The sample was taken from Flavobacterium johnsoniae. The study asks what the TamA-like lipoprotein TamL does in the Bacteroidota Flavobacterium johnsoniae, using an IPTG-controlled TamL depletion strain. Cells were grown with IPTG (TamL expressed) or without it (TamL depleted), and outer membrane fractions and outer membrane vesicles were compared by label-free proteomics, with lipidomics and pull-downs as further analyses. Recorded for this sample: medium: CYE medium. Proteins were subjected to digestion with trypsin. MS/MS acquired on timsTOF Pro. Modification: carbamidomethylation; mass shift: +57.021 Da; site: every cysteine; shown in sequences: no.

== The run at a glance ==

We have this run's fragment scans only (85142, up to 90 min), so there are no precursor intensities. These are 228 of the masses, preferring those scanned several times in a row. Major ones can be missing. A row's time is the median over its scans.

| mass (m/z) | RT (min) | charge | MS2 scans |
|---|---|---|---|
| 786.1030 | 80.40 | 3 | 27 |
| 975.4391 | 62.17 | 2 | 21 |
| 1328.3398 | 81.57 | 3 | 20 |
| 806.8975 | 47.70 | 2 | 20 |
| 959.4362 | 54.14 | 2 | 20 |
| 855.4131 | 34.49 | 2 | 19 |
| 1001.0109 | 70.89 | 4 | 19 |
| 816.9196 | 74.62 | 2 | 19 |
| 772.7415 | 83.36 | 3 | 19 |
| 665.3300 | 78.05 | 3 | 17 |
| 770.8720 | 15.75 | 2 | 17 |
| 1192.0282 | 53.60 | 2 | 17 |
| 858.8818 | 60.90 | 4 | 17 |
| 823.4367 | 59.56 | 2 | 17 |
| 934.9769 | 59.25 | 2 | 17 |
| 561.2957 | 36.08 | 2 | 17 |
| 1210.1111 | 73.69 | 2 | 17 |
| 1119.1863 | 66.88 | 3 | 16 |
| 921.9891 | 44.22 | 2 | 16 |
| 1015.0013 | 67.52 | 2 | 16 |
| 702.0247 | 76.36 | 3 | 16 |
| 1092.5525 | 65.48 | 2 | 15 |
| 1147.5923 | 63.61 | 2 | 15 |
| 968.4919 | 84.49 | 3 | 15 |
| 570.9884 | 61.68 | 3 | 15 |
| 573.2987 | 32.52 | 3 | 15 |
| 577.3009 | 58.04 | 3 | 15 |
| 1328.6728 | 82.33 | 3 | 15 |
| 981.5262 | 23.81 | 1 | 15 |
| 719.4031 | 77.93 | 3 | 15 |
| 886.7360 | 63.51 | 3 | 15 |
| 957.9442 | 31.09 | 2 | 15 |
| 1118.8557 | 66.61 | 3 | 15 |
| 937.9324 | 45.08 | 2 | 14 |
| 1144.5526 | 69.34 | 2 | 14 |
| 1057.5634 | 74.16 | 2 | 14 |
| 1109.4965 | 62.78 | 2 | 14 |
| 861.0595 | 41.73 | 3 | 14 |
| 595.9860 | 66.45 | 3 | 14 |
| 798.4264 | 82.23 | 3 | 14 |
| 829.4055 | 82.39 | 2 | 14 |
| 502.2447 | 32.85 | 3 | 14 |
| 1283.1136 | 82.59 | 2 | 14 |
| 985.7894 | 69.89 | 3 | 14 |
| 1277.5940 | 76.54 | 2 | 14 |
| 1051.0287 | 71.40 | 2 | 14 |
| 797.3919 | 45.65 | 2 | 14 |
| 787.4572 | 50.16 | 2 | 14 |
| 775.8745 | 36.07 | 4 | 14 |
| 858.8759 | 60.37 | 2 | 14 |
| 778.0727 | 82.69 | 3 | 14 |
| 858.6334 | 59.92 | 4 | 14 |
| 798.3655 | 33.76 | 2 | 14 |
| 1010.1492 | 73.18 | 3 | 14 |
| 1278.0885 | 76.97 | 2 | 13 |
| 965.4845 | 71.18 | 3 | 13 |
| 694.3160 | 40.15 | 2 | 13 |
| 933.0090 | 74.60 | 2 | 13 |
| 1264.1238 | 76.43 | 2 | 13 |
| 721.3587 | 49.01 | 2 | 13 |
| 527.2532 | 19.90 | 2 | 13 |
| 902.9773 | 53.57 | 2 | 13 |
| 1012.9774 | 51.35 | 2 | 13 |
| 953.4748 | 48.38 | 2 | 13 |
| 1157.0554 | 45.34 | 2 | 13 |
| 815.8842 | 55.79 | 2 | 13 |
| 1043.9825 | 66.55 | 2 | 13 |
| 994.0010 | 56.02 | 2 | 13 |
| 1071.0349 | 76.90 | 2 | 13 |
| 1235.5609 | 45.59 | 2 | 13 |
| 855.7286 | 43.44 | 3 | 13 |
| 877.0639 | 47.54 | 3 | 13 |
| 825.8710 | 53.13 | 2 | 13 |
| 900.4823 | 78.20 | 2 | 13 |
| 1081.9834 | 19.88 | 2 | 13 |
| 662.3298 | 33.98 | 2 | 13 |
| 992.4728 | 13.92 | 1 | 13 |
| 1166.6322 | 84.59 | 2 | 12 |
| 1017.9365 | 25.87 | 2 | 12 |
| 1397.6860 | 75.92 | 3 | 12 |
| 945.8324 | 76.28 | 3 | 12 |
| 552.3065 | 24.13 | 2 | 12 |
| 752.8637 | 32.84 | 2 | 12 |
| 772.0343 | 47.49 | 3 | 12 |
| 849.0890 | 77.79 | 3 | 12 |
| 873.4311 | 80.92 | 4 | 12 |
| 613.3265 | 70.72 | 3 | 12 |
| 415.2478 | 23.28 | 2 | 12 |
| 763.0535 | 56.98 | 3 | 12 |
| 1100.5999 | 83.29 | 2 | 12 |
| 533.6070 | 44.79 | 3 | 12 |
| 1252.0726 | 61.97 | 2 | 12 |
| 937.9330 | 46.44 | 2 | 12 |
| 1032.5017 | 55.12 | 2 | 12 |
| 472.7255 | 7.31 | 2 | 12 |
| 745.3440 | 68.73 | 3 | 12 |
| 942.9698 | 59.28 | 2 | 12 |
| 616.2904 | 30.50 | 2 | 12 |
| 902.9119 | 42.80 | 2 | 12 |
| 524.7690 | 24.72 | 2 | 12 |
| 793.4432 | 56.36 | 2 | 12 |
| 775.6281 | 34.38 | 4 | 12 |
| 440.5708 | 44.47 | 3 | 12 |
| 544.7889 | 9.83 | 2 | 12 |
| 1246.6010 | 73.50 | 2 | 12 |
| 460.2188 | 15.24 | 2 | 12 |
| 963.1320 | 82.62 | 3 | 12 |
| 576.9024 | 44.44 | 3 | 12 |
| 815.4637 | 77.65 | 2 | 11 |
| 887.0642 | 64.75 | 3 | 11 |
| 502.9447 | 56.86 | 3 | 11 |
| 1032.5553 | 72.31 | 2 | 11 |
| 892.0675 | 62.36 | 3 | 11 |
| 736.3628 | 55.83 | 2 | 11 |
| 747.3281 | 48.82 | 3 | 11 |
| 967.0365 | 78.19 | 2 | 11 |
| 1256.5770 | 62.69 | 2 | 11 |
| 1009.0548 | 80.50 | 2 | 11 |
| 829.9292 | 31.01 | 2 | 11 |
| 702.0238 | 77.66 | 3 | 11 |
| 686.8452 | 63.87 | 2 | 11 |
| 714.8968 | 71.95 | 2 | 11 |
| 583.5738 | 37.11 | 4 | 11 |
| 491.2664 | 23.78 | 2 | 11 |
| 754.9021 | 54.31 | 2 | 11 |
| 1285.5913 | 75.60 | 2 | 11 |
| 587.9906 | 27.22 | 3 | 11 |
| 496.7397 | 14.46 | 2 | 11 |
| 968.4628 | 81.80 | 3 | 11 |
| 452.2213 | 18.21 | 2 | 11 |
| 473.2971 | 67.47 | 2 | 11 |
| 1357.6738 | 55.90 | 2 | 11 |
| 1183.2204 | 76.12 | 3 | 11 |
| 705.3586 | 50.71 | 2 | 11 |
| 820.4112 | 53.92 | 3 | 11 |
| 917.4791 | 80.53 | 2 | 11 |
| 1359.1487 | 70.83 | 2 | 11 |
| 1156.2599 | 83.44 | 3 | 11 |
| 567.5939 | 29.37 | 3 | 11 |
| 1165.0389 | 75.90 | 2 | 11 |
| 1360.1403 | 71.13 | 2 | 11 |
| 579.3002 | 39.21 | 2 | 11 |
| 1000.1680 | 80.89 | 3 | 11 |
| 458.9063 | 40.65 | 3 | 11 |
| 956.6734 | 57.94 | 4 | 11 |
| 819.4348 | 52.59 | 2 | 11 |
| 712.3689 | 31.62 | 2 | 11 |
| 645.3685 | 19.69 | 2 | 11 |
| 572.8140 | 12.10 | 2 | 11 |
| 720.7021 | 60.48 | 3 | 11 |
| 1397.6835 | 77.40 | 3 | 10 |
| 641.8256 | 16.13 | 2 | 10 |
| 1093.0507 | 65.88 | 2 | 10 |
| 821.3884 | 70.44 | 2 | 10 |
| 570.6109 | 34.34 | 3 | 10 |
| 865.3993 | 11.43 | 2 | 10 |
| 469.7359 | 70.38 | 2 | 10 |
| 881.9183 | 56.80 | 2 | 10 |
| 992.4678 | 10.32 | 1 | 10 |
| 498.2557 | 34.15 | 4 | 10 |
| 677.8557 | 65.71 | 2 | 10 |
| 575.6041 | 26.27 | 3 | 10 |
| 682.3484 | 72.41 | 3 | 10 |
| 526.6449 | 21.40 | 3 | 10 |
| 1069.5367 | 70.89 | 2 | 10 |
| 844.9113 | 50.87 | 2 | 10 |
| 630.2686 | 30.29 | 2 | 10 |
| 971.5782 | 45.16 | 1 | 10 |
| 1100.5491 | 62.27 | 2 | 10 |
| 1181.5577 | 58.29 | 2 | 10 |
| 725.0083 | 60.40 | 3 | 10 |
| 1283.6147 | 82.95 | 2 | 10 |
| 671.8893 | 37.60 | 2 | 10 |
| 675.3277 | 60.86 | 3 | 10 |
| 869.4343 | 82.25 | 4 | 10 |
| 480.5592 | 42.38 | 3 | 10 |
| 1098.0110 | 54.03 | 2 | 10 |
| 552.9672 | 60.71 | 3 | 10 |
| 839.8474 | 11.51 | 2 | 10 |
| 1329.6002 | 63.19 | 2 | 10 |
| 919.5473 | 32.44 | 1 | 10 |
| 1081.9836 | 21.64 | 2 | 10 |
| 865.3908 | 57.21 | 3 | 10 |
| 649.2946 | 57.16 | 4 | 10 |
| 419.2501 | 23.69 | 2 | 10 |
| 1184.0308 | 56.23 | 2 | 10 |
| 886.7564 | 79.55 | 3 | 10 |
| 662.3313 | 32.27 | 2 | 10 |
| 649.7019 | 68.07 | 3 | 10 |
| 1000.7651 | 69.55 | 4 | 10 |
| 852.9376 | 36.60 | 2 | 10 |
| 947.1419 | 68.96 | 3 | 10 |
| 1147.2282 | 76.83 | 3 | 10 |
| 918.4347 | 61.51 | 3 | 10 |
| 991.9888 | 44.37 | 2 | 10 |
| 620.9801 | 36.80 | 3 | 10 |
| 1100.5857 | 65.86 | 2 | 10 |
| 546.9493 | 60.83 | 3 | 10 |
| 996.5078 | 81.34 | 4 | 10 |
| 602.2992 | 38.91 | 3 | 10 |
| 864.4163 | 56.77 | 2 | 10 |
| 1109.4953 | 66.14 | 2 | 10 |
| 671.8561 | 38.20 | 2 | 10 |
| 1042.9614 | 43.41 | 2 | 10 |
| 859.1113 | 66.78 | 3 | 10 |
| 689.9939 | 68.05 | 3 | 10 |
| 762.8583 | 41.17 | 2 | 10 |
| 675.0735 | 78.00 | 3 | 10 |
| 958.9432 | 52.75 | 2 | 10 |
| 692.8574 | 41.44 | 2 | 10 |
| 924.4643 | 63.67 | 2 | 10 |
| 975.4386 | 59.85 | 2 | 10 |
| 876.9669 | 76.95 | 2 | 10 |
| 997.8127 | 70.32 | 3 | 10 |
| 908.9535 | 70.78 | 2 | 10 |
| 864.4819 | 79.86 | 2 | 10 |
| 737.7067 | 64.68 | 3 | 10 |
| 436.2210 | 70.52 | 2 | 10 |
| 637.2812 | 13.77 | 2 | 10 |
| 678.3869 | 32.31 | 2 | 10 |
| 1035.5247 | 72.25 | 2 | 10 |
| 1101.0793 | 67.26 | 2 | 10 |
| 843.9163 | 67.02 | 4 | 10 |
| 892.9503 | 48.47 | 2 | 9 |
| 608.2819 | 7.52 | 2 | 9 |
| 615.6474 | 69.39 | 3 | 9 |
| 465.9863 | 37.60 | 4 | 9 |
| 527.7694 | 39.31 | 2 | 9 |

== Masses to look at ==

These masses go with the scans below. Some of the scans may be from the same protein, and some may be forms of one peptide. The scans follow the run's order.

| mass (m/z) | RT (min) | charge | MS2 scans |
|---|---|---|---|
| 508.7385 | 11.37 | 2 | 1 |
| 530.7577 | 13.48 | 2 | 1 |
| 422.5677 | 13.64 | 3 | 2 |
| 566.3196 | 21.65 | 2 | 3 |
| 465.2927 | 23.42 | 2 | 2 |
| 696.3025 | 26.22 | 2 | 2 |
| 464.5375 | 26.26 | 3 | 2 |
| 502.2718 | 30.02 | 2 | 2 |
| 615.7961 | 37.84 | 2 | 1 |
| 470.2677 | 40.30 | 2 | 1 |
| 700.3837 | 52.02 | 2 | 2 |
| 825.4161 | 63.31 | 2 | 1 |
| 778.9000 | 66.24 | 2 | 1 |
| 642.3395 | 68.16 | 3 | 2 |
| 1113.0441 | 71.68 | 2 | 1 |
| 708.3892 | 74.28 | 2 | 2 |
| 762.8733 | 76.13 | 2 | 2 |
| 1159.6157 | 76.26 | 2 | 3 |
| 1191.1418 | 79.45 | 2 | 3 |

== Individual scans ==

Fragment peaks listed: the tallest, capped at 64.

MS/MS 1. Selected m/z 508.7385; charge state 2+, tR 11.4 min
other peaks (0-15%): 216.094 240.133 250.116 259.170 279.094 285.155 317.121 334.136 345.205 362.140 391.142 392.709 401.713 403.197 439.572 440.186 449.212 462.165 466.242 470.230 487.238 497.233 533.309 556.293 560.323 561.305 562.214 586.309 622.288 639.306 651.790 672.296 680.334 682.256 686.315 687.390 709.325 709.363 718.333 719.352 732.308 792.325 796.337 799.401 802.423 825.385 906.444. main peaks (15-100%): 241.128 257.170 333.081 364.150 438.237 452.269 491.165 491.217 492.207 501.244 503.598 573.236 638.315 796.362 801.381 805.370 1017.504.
Fragment assignments:
mz,ion
438.237,y_3
638.315,y_5
801.381,y_6
216.094,b_2
449.212,y_7-H2O^2
362.140,b_3-NH3
562.214,b_5-NH3
Shortlist:
1. TNYEAYQK - fairly high, 90%
Source protein: Dienelactone hydrolase (SAMN05444388_102189, A0A1M5IP00)

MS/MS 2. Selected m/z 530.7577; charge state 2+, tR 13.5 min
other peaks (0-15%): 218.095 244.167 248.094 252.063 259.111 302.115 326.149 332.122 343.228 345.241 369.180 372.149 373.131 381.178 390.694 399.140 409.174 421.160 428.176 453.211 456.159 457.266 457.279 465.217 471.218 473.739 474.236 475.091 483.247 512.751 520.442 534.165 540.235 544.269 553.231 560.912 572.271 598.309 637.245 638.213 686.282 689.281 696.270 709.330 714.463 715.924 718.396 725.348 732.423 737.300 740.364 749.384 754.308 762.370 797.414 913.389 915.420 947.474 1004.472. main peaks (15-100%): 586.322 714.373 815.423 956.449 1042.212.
Fragment assignments:
mz,ion
244.167,y_2
457.279,y_4
586.322,y_5
815.423,y_7
473.739,y_8^2
797.414,y_7-H2O
218.095,a_2
Shortlist:
1. NMTQENVPK - high, 99%
Source protein: Glycosyltransferase involved in cell wall bisynthesis (SAMN05444388_101868, A0A1M5HHV9)

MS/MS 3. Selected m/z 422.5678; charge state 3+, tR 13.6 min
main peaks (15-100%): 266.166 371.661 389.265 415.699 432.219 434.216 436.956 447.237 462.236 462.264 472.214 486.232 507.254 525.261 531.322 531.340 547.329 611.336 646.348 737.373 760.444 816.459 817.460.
Fragment assignments:
mz,ion
531.322,y_4
266.166,y_4^2
646.348,y_5
816.459,y_7
507.254,b_5
432.219,b_4-H2O
Shortlist:
1. KYGTGIDVEKR - fairly high, 90%
Source protein: tRNA-(Ms[2]io[6]A)-hydroxylase (SAMN05444388_104175, A0A1M5MIA4)

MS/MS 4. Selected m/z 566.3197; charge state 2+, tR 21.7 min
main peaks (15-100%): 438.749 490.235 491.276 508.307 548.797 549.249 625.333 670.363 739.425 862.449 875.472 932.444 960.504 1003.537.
Fragment assignments:
mz,ion
625.333,y_5
875.472,y_7
1003.537,y_8
670.363,b_5
Shortlist:
1. KQHIYPFAK - high, 99%
Source protein: Phosphate-selective porin O and P (SAMN05444388_11164, A0A1M7EWZ4)

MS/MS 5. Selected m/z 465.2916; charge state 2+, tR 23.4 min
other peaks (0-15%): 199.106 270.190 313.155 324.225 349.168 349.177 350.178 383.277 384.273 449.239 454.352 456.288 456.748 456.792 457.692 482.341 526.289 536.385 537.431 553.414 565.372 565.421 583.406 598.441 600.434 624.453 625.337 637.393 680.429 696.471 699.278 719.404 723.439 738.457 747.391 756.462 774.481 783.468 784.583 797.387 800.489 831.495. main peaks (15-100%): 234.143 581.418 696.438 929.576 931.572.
Fragment assignments:
mz,ion
234.143,y_2
349.168,y_3
270.190,b_2
383.277,b_3
482.341,b_4
581.418,b_5
696.438,b_6
783.468,b_7
553.414,a_5
456.288,prec-H2O^2
929.576,prec
Shortlist:
1. RLLVVDSK - high, 99%
Source protein: Uncharacterized protein (SAMN05444388_111124, A0A1M5TGQ6)

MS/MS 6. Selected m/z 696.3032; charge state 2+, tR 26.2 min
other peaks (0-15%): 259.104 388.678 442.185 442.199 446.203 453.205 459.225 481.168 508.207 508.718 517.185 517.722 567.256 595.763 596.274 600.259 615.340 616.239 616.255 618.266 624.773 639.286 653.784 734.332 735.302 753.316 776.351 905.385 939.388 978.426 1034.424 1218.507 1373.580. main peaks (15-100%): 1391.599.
Fragment assignments:
mz,ion
453.205,y_3
639.286,y_4
776.351,y_5
905.385,y_6
1034.424,y_7
517.722,y_7^2
567.256,y_8^2
595.763,y_9^2
259.104,b_4
616.255,b_7
753.316,b_8
939.388,b_9
508.718,y_7-H2O^2
735.302,b_8-H2O
1391.599,prec
Shortlist:
1. SGGGVEEHWYDR - high, 99%
Source protein: Phosphate-selective porin O and P (SAMN05444388_11164, A0A1M7EWZ4)

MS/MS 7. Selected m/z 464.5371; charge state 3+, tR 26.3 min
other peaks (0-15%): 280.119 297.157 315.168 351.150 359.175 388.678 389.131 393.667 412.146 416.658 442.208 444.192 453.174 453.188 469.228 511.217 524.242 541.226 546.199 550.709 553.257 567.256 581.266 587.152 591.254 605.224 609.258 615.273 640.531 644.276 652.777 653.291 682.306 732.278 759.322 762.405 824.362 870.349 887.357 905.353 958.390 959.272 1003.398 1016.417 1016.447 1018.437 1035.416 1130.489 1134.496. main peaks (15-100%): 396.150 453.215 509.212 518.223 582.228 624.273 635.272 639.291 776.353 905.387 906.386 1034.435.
The same neutral mass as scan 6, at another charge and at about the same time. The peaks in common include that scan's y_3, y_4, y_5, y_6, y_7 and y_8^2.
Fragment assignments:
mz,ion
453.215,y_3
639.291,y_4
776.353,y_5
388.678,y_5^2
905.387,y_6
1034.435,y_7
567.256,y_8^2
624.273,y_10^2
652.777,y_11^2
609.258,b_11^2
759.322,y_5-NH3
444.192,y_6-H2O^2
1016.417,y_7-H2O
509.212,y_7-NH3^2
615.273,y_10-H2O^2
644.276,y_11-NH3^2
396.150,int EEH
453.188,int EHW
582.228,int EEHW
906.386,y_6 M+1
Shortlist:
1. SGGGVEEHWYDR - high, 99%
Source protein: Phosphate-selective porin O and P (SAMN05444388_11164, A0A1M7EWZ4)

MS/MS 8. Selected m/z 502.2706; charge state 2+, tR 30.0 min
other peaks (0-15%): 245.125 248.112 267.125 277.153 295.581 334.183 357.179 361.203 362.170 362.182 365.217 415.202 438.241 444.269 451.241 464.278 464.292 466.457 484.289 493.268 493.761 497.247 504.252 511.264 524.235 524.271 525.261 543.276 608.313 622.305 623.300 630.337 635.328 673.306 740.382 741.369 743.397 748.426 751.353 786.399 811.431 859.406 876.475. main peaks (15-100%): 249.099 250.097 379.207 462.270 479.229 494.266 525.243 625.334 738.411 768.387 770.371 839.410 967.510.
Fragment assignments:
mz,ion
365.217,y_3
462.270,y_4
625.334,y_5
738.411,y_6
438.241,y_7^2
379.207,b_3
786.399,b_6
608.313,y_5-NH3
248.112,b_2-H2O
249.099,b_2-NH3
362.182,b_3-NH3
525.243,b_4-NH3
622.305,b_5-NH3
768.387,b_6-H2O
839.410,b_7-H2O
493.268,prec-H2O^2
493.761,prec-NH3^2
277.153,int IY
479.229,int YPFA
511.264,int HIYP
Shortlist:
1. QHIYPFAK - high, 99%
Source protein: Phosphate-selective porin O and P (SAMN05444388_11164, A0A1M7EWZ4)

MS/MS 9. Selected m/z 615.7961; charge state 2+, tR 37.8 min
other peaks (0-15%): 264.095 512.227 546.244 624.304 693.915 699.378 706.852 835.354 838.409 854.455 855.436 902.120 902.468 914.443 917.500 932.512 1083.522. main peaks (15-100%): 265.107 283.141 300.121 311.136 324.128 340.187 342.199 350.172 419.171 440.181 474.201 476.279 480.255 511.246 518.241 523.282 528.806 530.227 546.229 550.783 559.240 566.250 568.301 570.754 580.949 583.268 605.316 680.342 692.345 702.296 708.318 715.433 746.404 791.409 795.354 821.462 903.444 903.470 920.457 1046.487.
Fragment assignments:
mz,ion
476.279,y_4
605.316,y_5
692.345,y_6
791.409,y_7
920.457,y_8
1083.522,y_9
311.136,b_2
440.181,b_3
903.444,y_8-NH3
283.141,a_2
Shortlist:
1. FYEVSETEVK - high, 99%
Source protein: UDP-N-acetylenolpyruvoylglucosamine reductase (murB, A5FNG4)

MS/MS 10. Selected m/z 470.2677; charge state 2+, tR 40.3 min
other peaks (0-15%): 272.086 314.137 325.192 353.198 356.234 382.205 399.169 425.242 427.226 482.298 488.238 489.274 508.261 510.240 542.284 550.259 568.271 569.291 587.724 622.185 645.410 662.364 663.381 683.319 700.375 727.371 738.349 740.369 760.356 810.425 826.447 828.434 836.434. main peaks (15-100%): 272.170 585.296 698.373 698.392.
Fragment assignments:
mz,ion
272.170,y_2
488.238,y_4
585.296,y_5
698.392,y_6
826.447,y_7
568.271,y_5-NH3
Shortlist:
1. LQLPTDPR - high, 99%
Source protein: tRNA-(Ms[2]io[6]A)-hydroxylase (SAMN05444388_104175, A0A1M5MIA4)

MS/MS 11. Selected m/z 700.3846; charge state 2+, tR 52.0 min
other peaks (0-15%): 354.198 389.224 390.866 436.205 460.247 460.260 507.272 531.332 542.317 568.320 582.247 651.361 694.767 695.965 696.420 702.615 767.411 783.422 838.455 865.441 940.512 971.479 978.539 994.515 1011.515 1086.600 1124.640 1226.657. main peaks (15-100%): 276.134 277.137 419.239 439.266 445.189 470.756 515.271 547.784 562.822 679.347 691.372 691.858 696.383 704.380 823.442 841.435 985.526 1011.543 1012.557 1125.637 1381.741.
Fragment assignments:
mz,ion
704.380,y_6
841.435,y_7
940.512,y_8
470.756,y_8^2
1011.543,y_9
1124.640,y_10
562.822,y_10^2
276.134,b_2
389.224,b_3
460.260,b_4
696.383,b_6
783.422,b_7
1011.515,b_9
823.442,y_7-H2O
679.347,b_6-NH3
865.441,b_8-NH3
994.515,b_9-NH3
691.372,prec-H2O^2
691.858,prec-NH3^2
Shortlist:
1. QFIAVHSVEELK - high, 99%
Source protein: UDP-N-acetylenolpyruvoylglucosamine reductase (murB, A5FNG4)

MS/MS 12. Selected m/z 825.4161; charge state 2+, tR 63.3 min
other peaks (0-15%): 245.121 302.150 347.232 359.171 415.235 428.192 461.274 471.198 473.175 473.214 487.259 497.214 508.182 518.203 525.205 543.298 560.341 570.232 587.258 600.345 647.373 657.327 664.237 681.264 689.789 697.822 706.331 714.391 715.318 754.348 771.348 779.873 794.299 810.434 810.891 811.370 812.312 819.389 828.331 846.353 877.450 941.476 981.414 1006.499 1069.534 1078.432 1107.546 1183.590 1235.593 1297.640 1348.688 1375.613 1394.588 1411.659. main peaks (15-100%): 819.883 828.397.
Fragment assignments:
mz,ion
487.259,y_5
600.345,y_6
714.391,y_7
877.450,y_8
1006.499,y_9
1107.546,y_10
1235.593,y_11
1348.688,y_12
302.150,b_3
415.235,b_4
543.298,b_5
Shortlist:
1. PFGIQTEYNIGTGPR - fairly high, 90%
Source protein: Phosphate-selective porin O and P (SAMN05444388_11164, A0A1M7EWZ4)

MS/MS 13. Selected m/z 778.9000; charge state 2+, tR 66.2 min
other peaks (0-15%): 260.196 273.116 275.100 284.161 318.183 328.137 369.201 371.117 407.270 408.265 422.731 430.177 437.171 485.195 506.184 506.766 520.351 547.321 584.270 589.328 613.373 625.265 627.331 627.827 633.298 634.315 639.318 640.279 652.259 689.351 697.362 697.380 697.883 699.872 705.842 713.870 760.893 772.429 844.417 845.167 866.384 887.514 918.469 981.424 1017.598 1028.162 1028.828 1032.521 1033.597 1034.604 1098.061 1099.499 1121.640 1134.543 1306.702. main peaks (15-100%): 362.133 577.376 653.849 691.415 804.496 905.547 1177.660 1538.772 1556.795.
Fragment assignments:
mz,ion
260.196,y_2
407.270,y_3
520.351,y_4
577.376,y_5
691.415,y_6
804.496,y_7
905.547,y_8
1033.597,y_9
1177.660,y_11
589.328,y_11^2
1306.702,y_12
653.849,y_12^2
697.362,y_13^2
437.171,b_4
652.259,b_6
866.384,b_8
362.133,b_3-H2O
506.184,b_5-H2O
1556.795,prec
318.183,int GLF
Shortlist:
1. YSEGSQTLNGLFIK - high, 99%
Source protein: Dienelactone hydrolase (SAMN05444388_102189, A0A1M5IP00)

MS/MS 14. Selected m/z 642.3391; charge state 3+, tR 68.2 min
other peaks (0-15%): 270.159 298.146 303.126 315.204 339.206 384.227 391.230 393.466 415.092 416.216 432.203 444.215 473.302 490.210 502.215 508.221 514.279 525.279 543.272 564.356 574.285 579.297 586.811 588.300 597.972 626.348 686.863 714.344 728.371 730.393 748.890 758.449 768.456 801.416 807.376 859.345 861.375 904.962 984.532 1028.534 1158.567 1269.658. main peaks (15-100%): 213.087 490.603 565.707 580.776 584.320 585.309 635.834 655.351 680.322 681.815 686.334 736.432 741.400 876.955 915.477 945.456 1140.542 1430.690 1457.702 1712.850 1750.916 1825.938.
Fragment assignments:
mz,ion
584.320,y_4
655.351,y_5
1269.658,y_10
748.890,y_12^2
1712.850,y_14
1825.938,y_15
543.272,b_5
1028.534,b_9
579.297,b_10^2
635.834,b_11^2
1750.916,b_15
904.962,y_15-NH3^2
1140.542,b_10-NH3
502.215,int KDEE
Shortlist:
1. VLSENIKDEELAVFYR - high, 99%
Source protein: tRNA-(Ms[2]io[6]A)-hydroxylase (SAMN05444388_104175, A0A1M5MIA4)

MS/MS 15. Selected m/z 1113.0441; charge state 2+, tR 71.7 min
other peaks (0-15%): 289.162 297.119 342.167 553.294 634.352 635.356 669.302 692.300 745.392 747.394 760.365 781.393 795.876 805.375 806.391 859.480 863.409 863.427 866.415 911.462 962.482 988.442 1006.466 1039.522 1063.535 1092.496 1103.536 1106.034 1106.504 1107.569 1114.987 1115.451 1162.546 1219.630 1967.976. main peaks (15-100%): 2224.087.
Fragment assignments:
mz,ion
634.352,y_5
863.427,y_7
962.482,y_8
1063.535,y_9
1219.630,y_11
1967.976,y_18
692.300,b_6
805.375,b_7
1006.466,b_9
1162.546,b_11
988.442,b_9-H2O
Shortlist:
1. WAFTGEISNGVTVNDPQYVK - fairly high, 90%
Source protein: Phosphate-selective porin O and P (SAMN05444388_11164, A0A1M7EWZ4)

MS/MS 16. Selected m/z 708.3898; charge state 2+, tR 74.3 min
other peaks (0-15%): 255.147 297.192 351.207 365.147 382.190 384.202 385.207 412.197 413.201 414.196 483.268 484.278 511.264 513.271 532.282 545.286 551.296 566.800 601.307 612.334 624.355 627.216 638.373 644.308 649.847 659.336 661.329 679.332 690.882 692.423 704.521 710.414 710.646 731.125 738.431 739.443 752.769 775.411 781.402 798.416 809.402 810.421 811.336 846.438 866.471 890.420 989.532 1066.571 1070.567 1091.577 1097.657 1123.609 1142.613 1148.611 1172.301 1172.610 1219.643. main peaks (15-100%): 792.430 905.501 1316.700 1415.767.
Fragment assignments:
mz,ion
351.207,y_3
679.332,y_6
792.430,y_7
905.501,y_8
1091.577,y_9
1148.611,y_10
1219.643,y_11
1316.700,y_12
511.264,b_5
624.355,b_6
866.471,b_8
661.329,y_6-H2O
775.411,y_7-NH3
649.847,y_12-H2O^2
483.268,a_5
1415.767,prec
412.197,int PAGW
484.278,int LIEQ
Shortlist:
1. VPAGWLIEQAGFK - high, 99%
Source protein: UDP-N-acetylenolpyruvoylglucosamine reductase (murB, A5FNG4)

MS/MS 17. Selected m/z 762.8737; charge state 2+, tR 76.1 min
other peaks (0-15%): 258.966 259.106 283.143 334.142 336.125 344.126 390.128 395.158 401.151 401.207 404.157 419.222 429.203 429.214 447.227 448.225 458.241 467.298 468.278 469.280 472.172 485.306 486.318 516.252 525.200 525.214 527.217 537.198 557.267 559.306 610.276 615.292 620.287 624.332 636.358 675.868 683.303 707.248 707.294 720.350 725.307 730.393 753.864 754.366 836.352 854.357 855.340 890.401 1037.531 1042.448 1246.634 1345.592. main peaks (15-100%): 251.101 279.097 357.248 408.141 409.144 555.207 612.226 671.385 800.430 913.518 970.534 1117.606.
Fragment assignments:
mz,ion
357.248,y_3
485.306,y_4
671.385,y_5
800.430,y_6
913.518,y_7
970.534,y_8
1117.606,y_9
559.306,y_9^2
1246.634,y_10
279.097,b_2
408.141,b_3
555.207,b_4
612.226,b_5
725.307,b_6
854.357,b_7
467.298,y_4-H2O
468.278,y_4-NH3
390.128,b_3-H2O
537.198,b_4-H2O
707.294,b_6-H2O
836.352,b_7-H2O
251.101,a_2
753.864,prec-H2O^2
754.366,prec-NH3^2
334.142,int EFG
429.214,int IEW
557.267,int IEWQ
Shortlist:
1. DYEFGIEWQPIK - high, 99%
Source protein: Phosphate-selective porin O and P (SAMN05444388_11164, A0A1M7EWZ4)

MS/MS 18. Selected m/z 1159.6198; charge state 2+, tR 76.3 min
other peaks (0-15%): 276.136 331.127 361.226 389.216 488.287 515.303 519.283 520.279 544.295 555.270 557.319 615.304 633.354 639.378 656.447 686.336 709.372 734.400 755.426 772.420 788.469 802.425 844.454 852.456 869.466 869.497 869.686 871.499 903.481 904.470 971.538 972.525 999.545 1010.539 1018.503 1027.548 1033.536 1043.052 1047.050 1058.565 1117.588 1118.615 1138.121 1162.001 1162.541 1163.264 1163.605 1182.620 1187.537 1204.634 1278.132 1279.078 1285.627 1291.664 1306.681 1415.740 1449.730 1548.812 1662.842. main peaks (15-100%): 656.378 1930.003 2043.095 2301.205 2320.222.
Fragment assignments: none made
Shortlist: no peptide assigned

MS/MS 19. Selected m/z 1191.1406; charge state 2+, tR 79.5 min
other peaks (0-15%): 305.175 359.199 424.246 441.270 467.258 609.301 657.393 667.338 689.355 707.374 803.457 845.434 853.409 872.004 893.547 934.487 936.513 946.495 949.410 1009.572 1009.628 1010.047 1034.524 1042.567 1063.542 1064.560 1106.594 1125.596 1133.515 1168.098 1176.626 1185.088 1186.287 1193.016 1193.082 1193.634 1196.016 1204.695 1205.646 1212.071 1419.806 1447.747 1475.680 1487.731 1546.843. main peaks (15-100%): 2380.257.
Fragment assignments:
mz,ion
667.338,y_6
934.487,y_9
1063.542,y_10
1176.626,y_11
707.374,b_6
1205.646,b_11
689.355,b_6-H2O
946.495,b_9-H2O
Shortlist:
1. VTYPFVIGSQIIEPGIQAYTGK - low, 60%
2. other - low, 40%
Source protein: Phosphate-selective porin O and P (SAMN05444388_11164, A0A1M7EWZ4), if the peptide is right

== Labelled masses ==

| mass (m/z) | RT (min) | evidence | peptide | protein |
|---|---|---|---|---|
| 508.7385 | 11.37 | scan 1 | TNYEAYQK | Dienelactone hydrolase (A0A1M5IP00) |
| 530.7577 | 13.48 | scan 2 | NMTQENVPK | Glycosyltransferase involved in cell wall bisynthesis (A0A1M5HHV9) |
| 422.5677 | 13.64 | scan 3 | KYGTGIDVEKR | tRNA-(Ms[2]io[6]A)-hydroxylase (A0A1M5MIA4) |
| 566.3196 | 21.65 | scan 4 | KQHIYPFAK | Phosphate-selective porin O and P (A0A1M7EWZ4) |
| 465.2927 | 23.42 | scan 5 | RLLVVDSK | Uncharacterized protein (A0A1M5TGQ6) |
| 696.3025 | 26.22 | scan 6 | SGGGVEEHWYDR | Phosphate-selective porin O and P (A0A1M7EWZ4) |
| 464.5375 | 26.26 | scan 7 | SGGGVEEHWYDR | Phosphate-selective porin O and P (A0A1M7EWZ4) |
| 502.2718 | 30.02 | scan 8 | QHIYPFAK | Phosphate-selective porin O and P (A0A1M7EWZ4) |
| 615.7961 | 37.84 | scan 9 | FYEVSETEVK | murB |
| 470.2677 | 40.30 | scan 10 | LQLPTDPR | tRNA-(Ms[2]io[6]A)-hydroxylase (A0A1M5MIA4) |
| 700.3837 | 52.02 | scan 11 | QFIAVHSVEELK | murB |
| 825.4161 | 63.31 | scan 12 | PFGIQTEYNIGTGPR | Phosphate-selective porin O and P (A0A1M7EWZ4) |
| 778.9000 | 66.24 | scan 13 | YSEGSQTLNGLFIK | Dienelactone hydrolase (A0A1M5IP00) |
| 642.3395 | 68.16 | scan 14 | VLSENIKDEELAVFYR | tRNA-(Ms[2]io[6]A)-hydroxylase (A0A1M5MIA4) |
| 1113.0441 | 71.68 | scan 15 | WAFTGEISNGVTVNDPQYVK | Phosphate-selective porin O and P (A0A1M7EWZ4) |
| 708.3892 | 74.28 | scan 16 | VPAGWLIEQAGFK | murB |
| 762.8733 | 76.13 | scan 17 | DYEFGIEWQPIK | Phosphate-selective porin O and P (A0A1M7EWZ4) |
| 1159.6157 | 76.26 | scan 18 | unknown | - |
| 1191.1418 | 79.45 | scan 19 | VTYPFVIGSQIIEPGIQAYTGK (uncertain) | Phosphate-selective porin O and P (A0A1M7EWZ4), if the peptide is right |

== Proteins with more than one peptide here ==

- Scans 1 and 13: 2 peptides of Dienelactone hydrolase (SAMN05444388_102189, A0A1M5IP00). These scans cover residues 27-40 and 105-112 of its 257 residues.
- Scans 3, 10 and 14: 3 peptides of tRNA-(Ms[2]io[6]A)-hydroxylase (SAMN05444388_104175, A0A1M5MIA4). These scans cover residues 6-13, 130-145 and 164-174 of its 197 residues.
- Scans 4, 6, 7, 8, 12, 15 and 17: 6 peptides of Phosphate-selective porin O and P (SAMN05444388_11164, A0A1M7EWZ4). These scans cover residues 48-59, 278-297, 311-325, 353-361 and 382-393 of its 431 residues. Scan 19 may belong here too.
- Scans 9, 11 and 16: 3 peptides of UDP-N-acetylenolpyruvoylglucosamine reductase (murB, A5FNG4). These scans cover residues 23-34 and 261-283 of its 337 residues.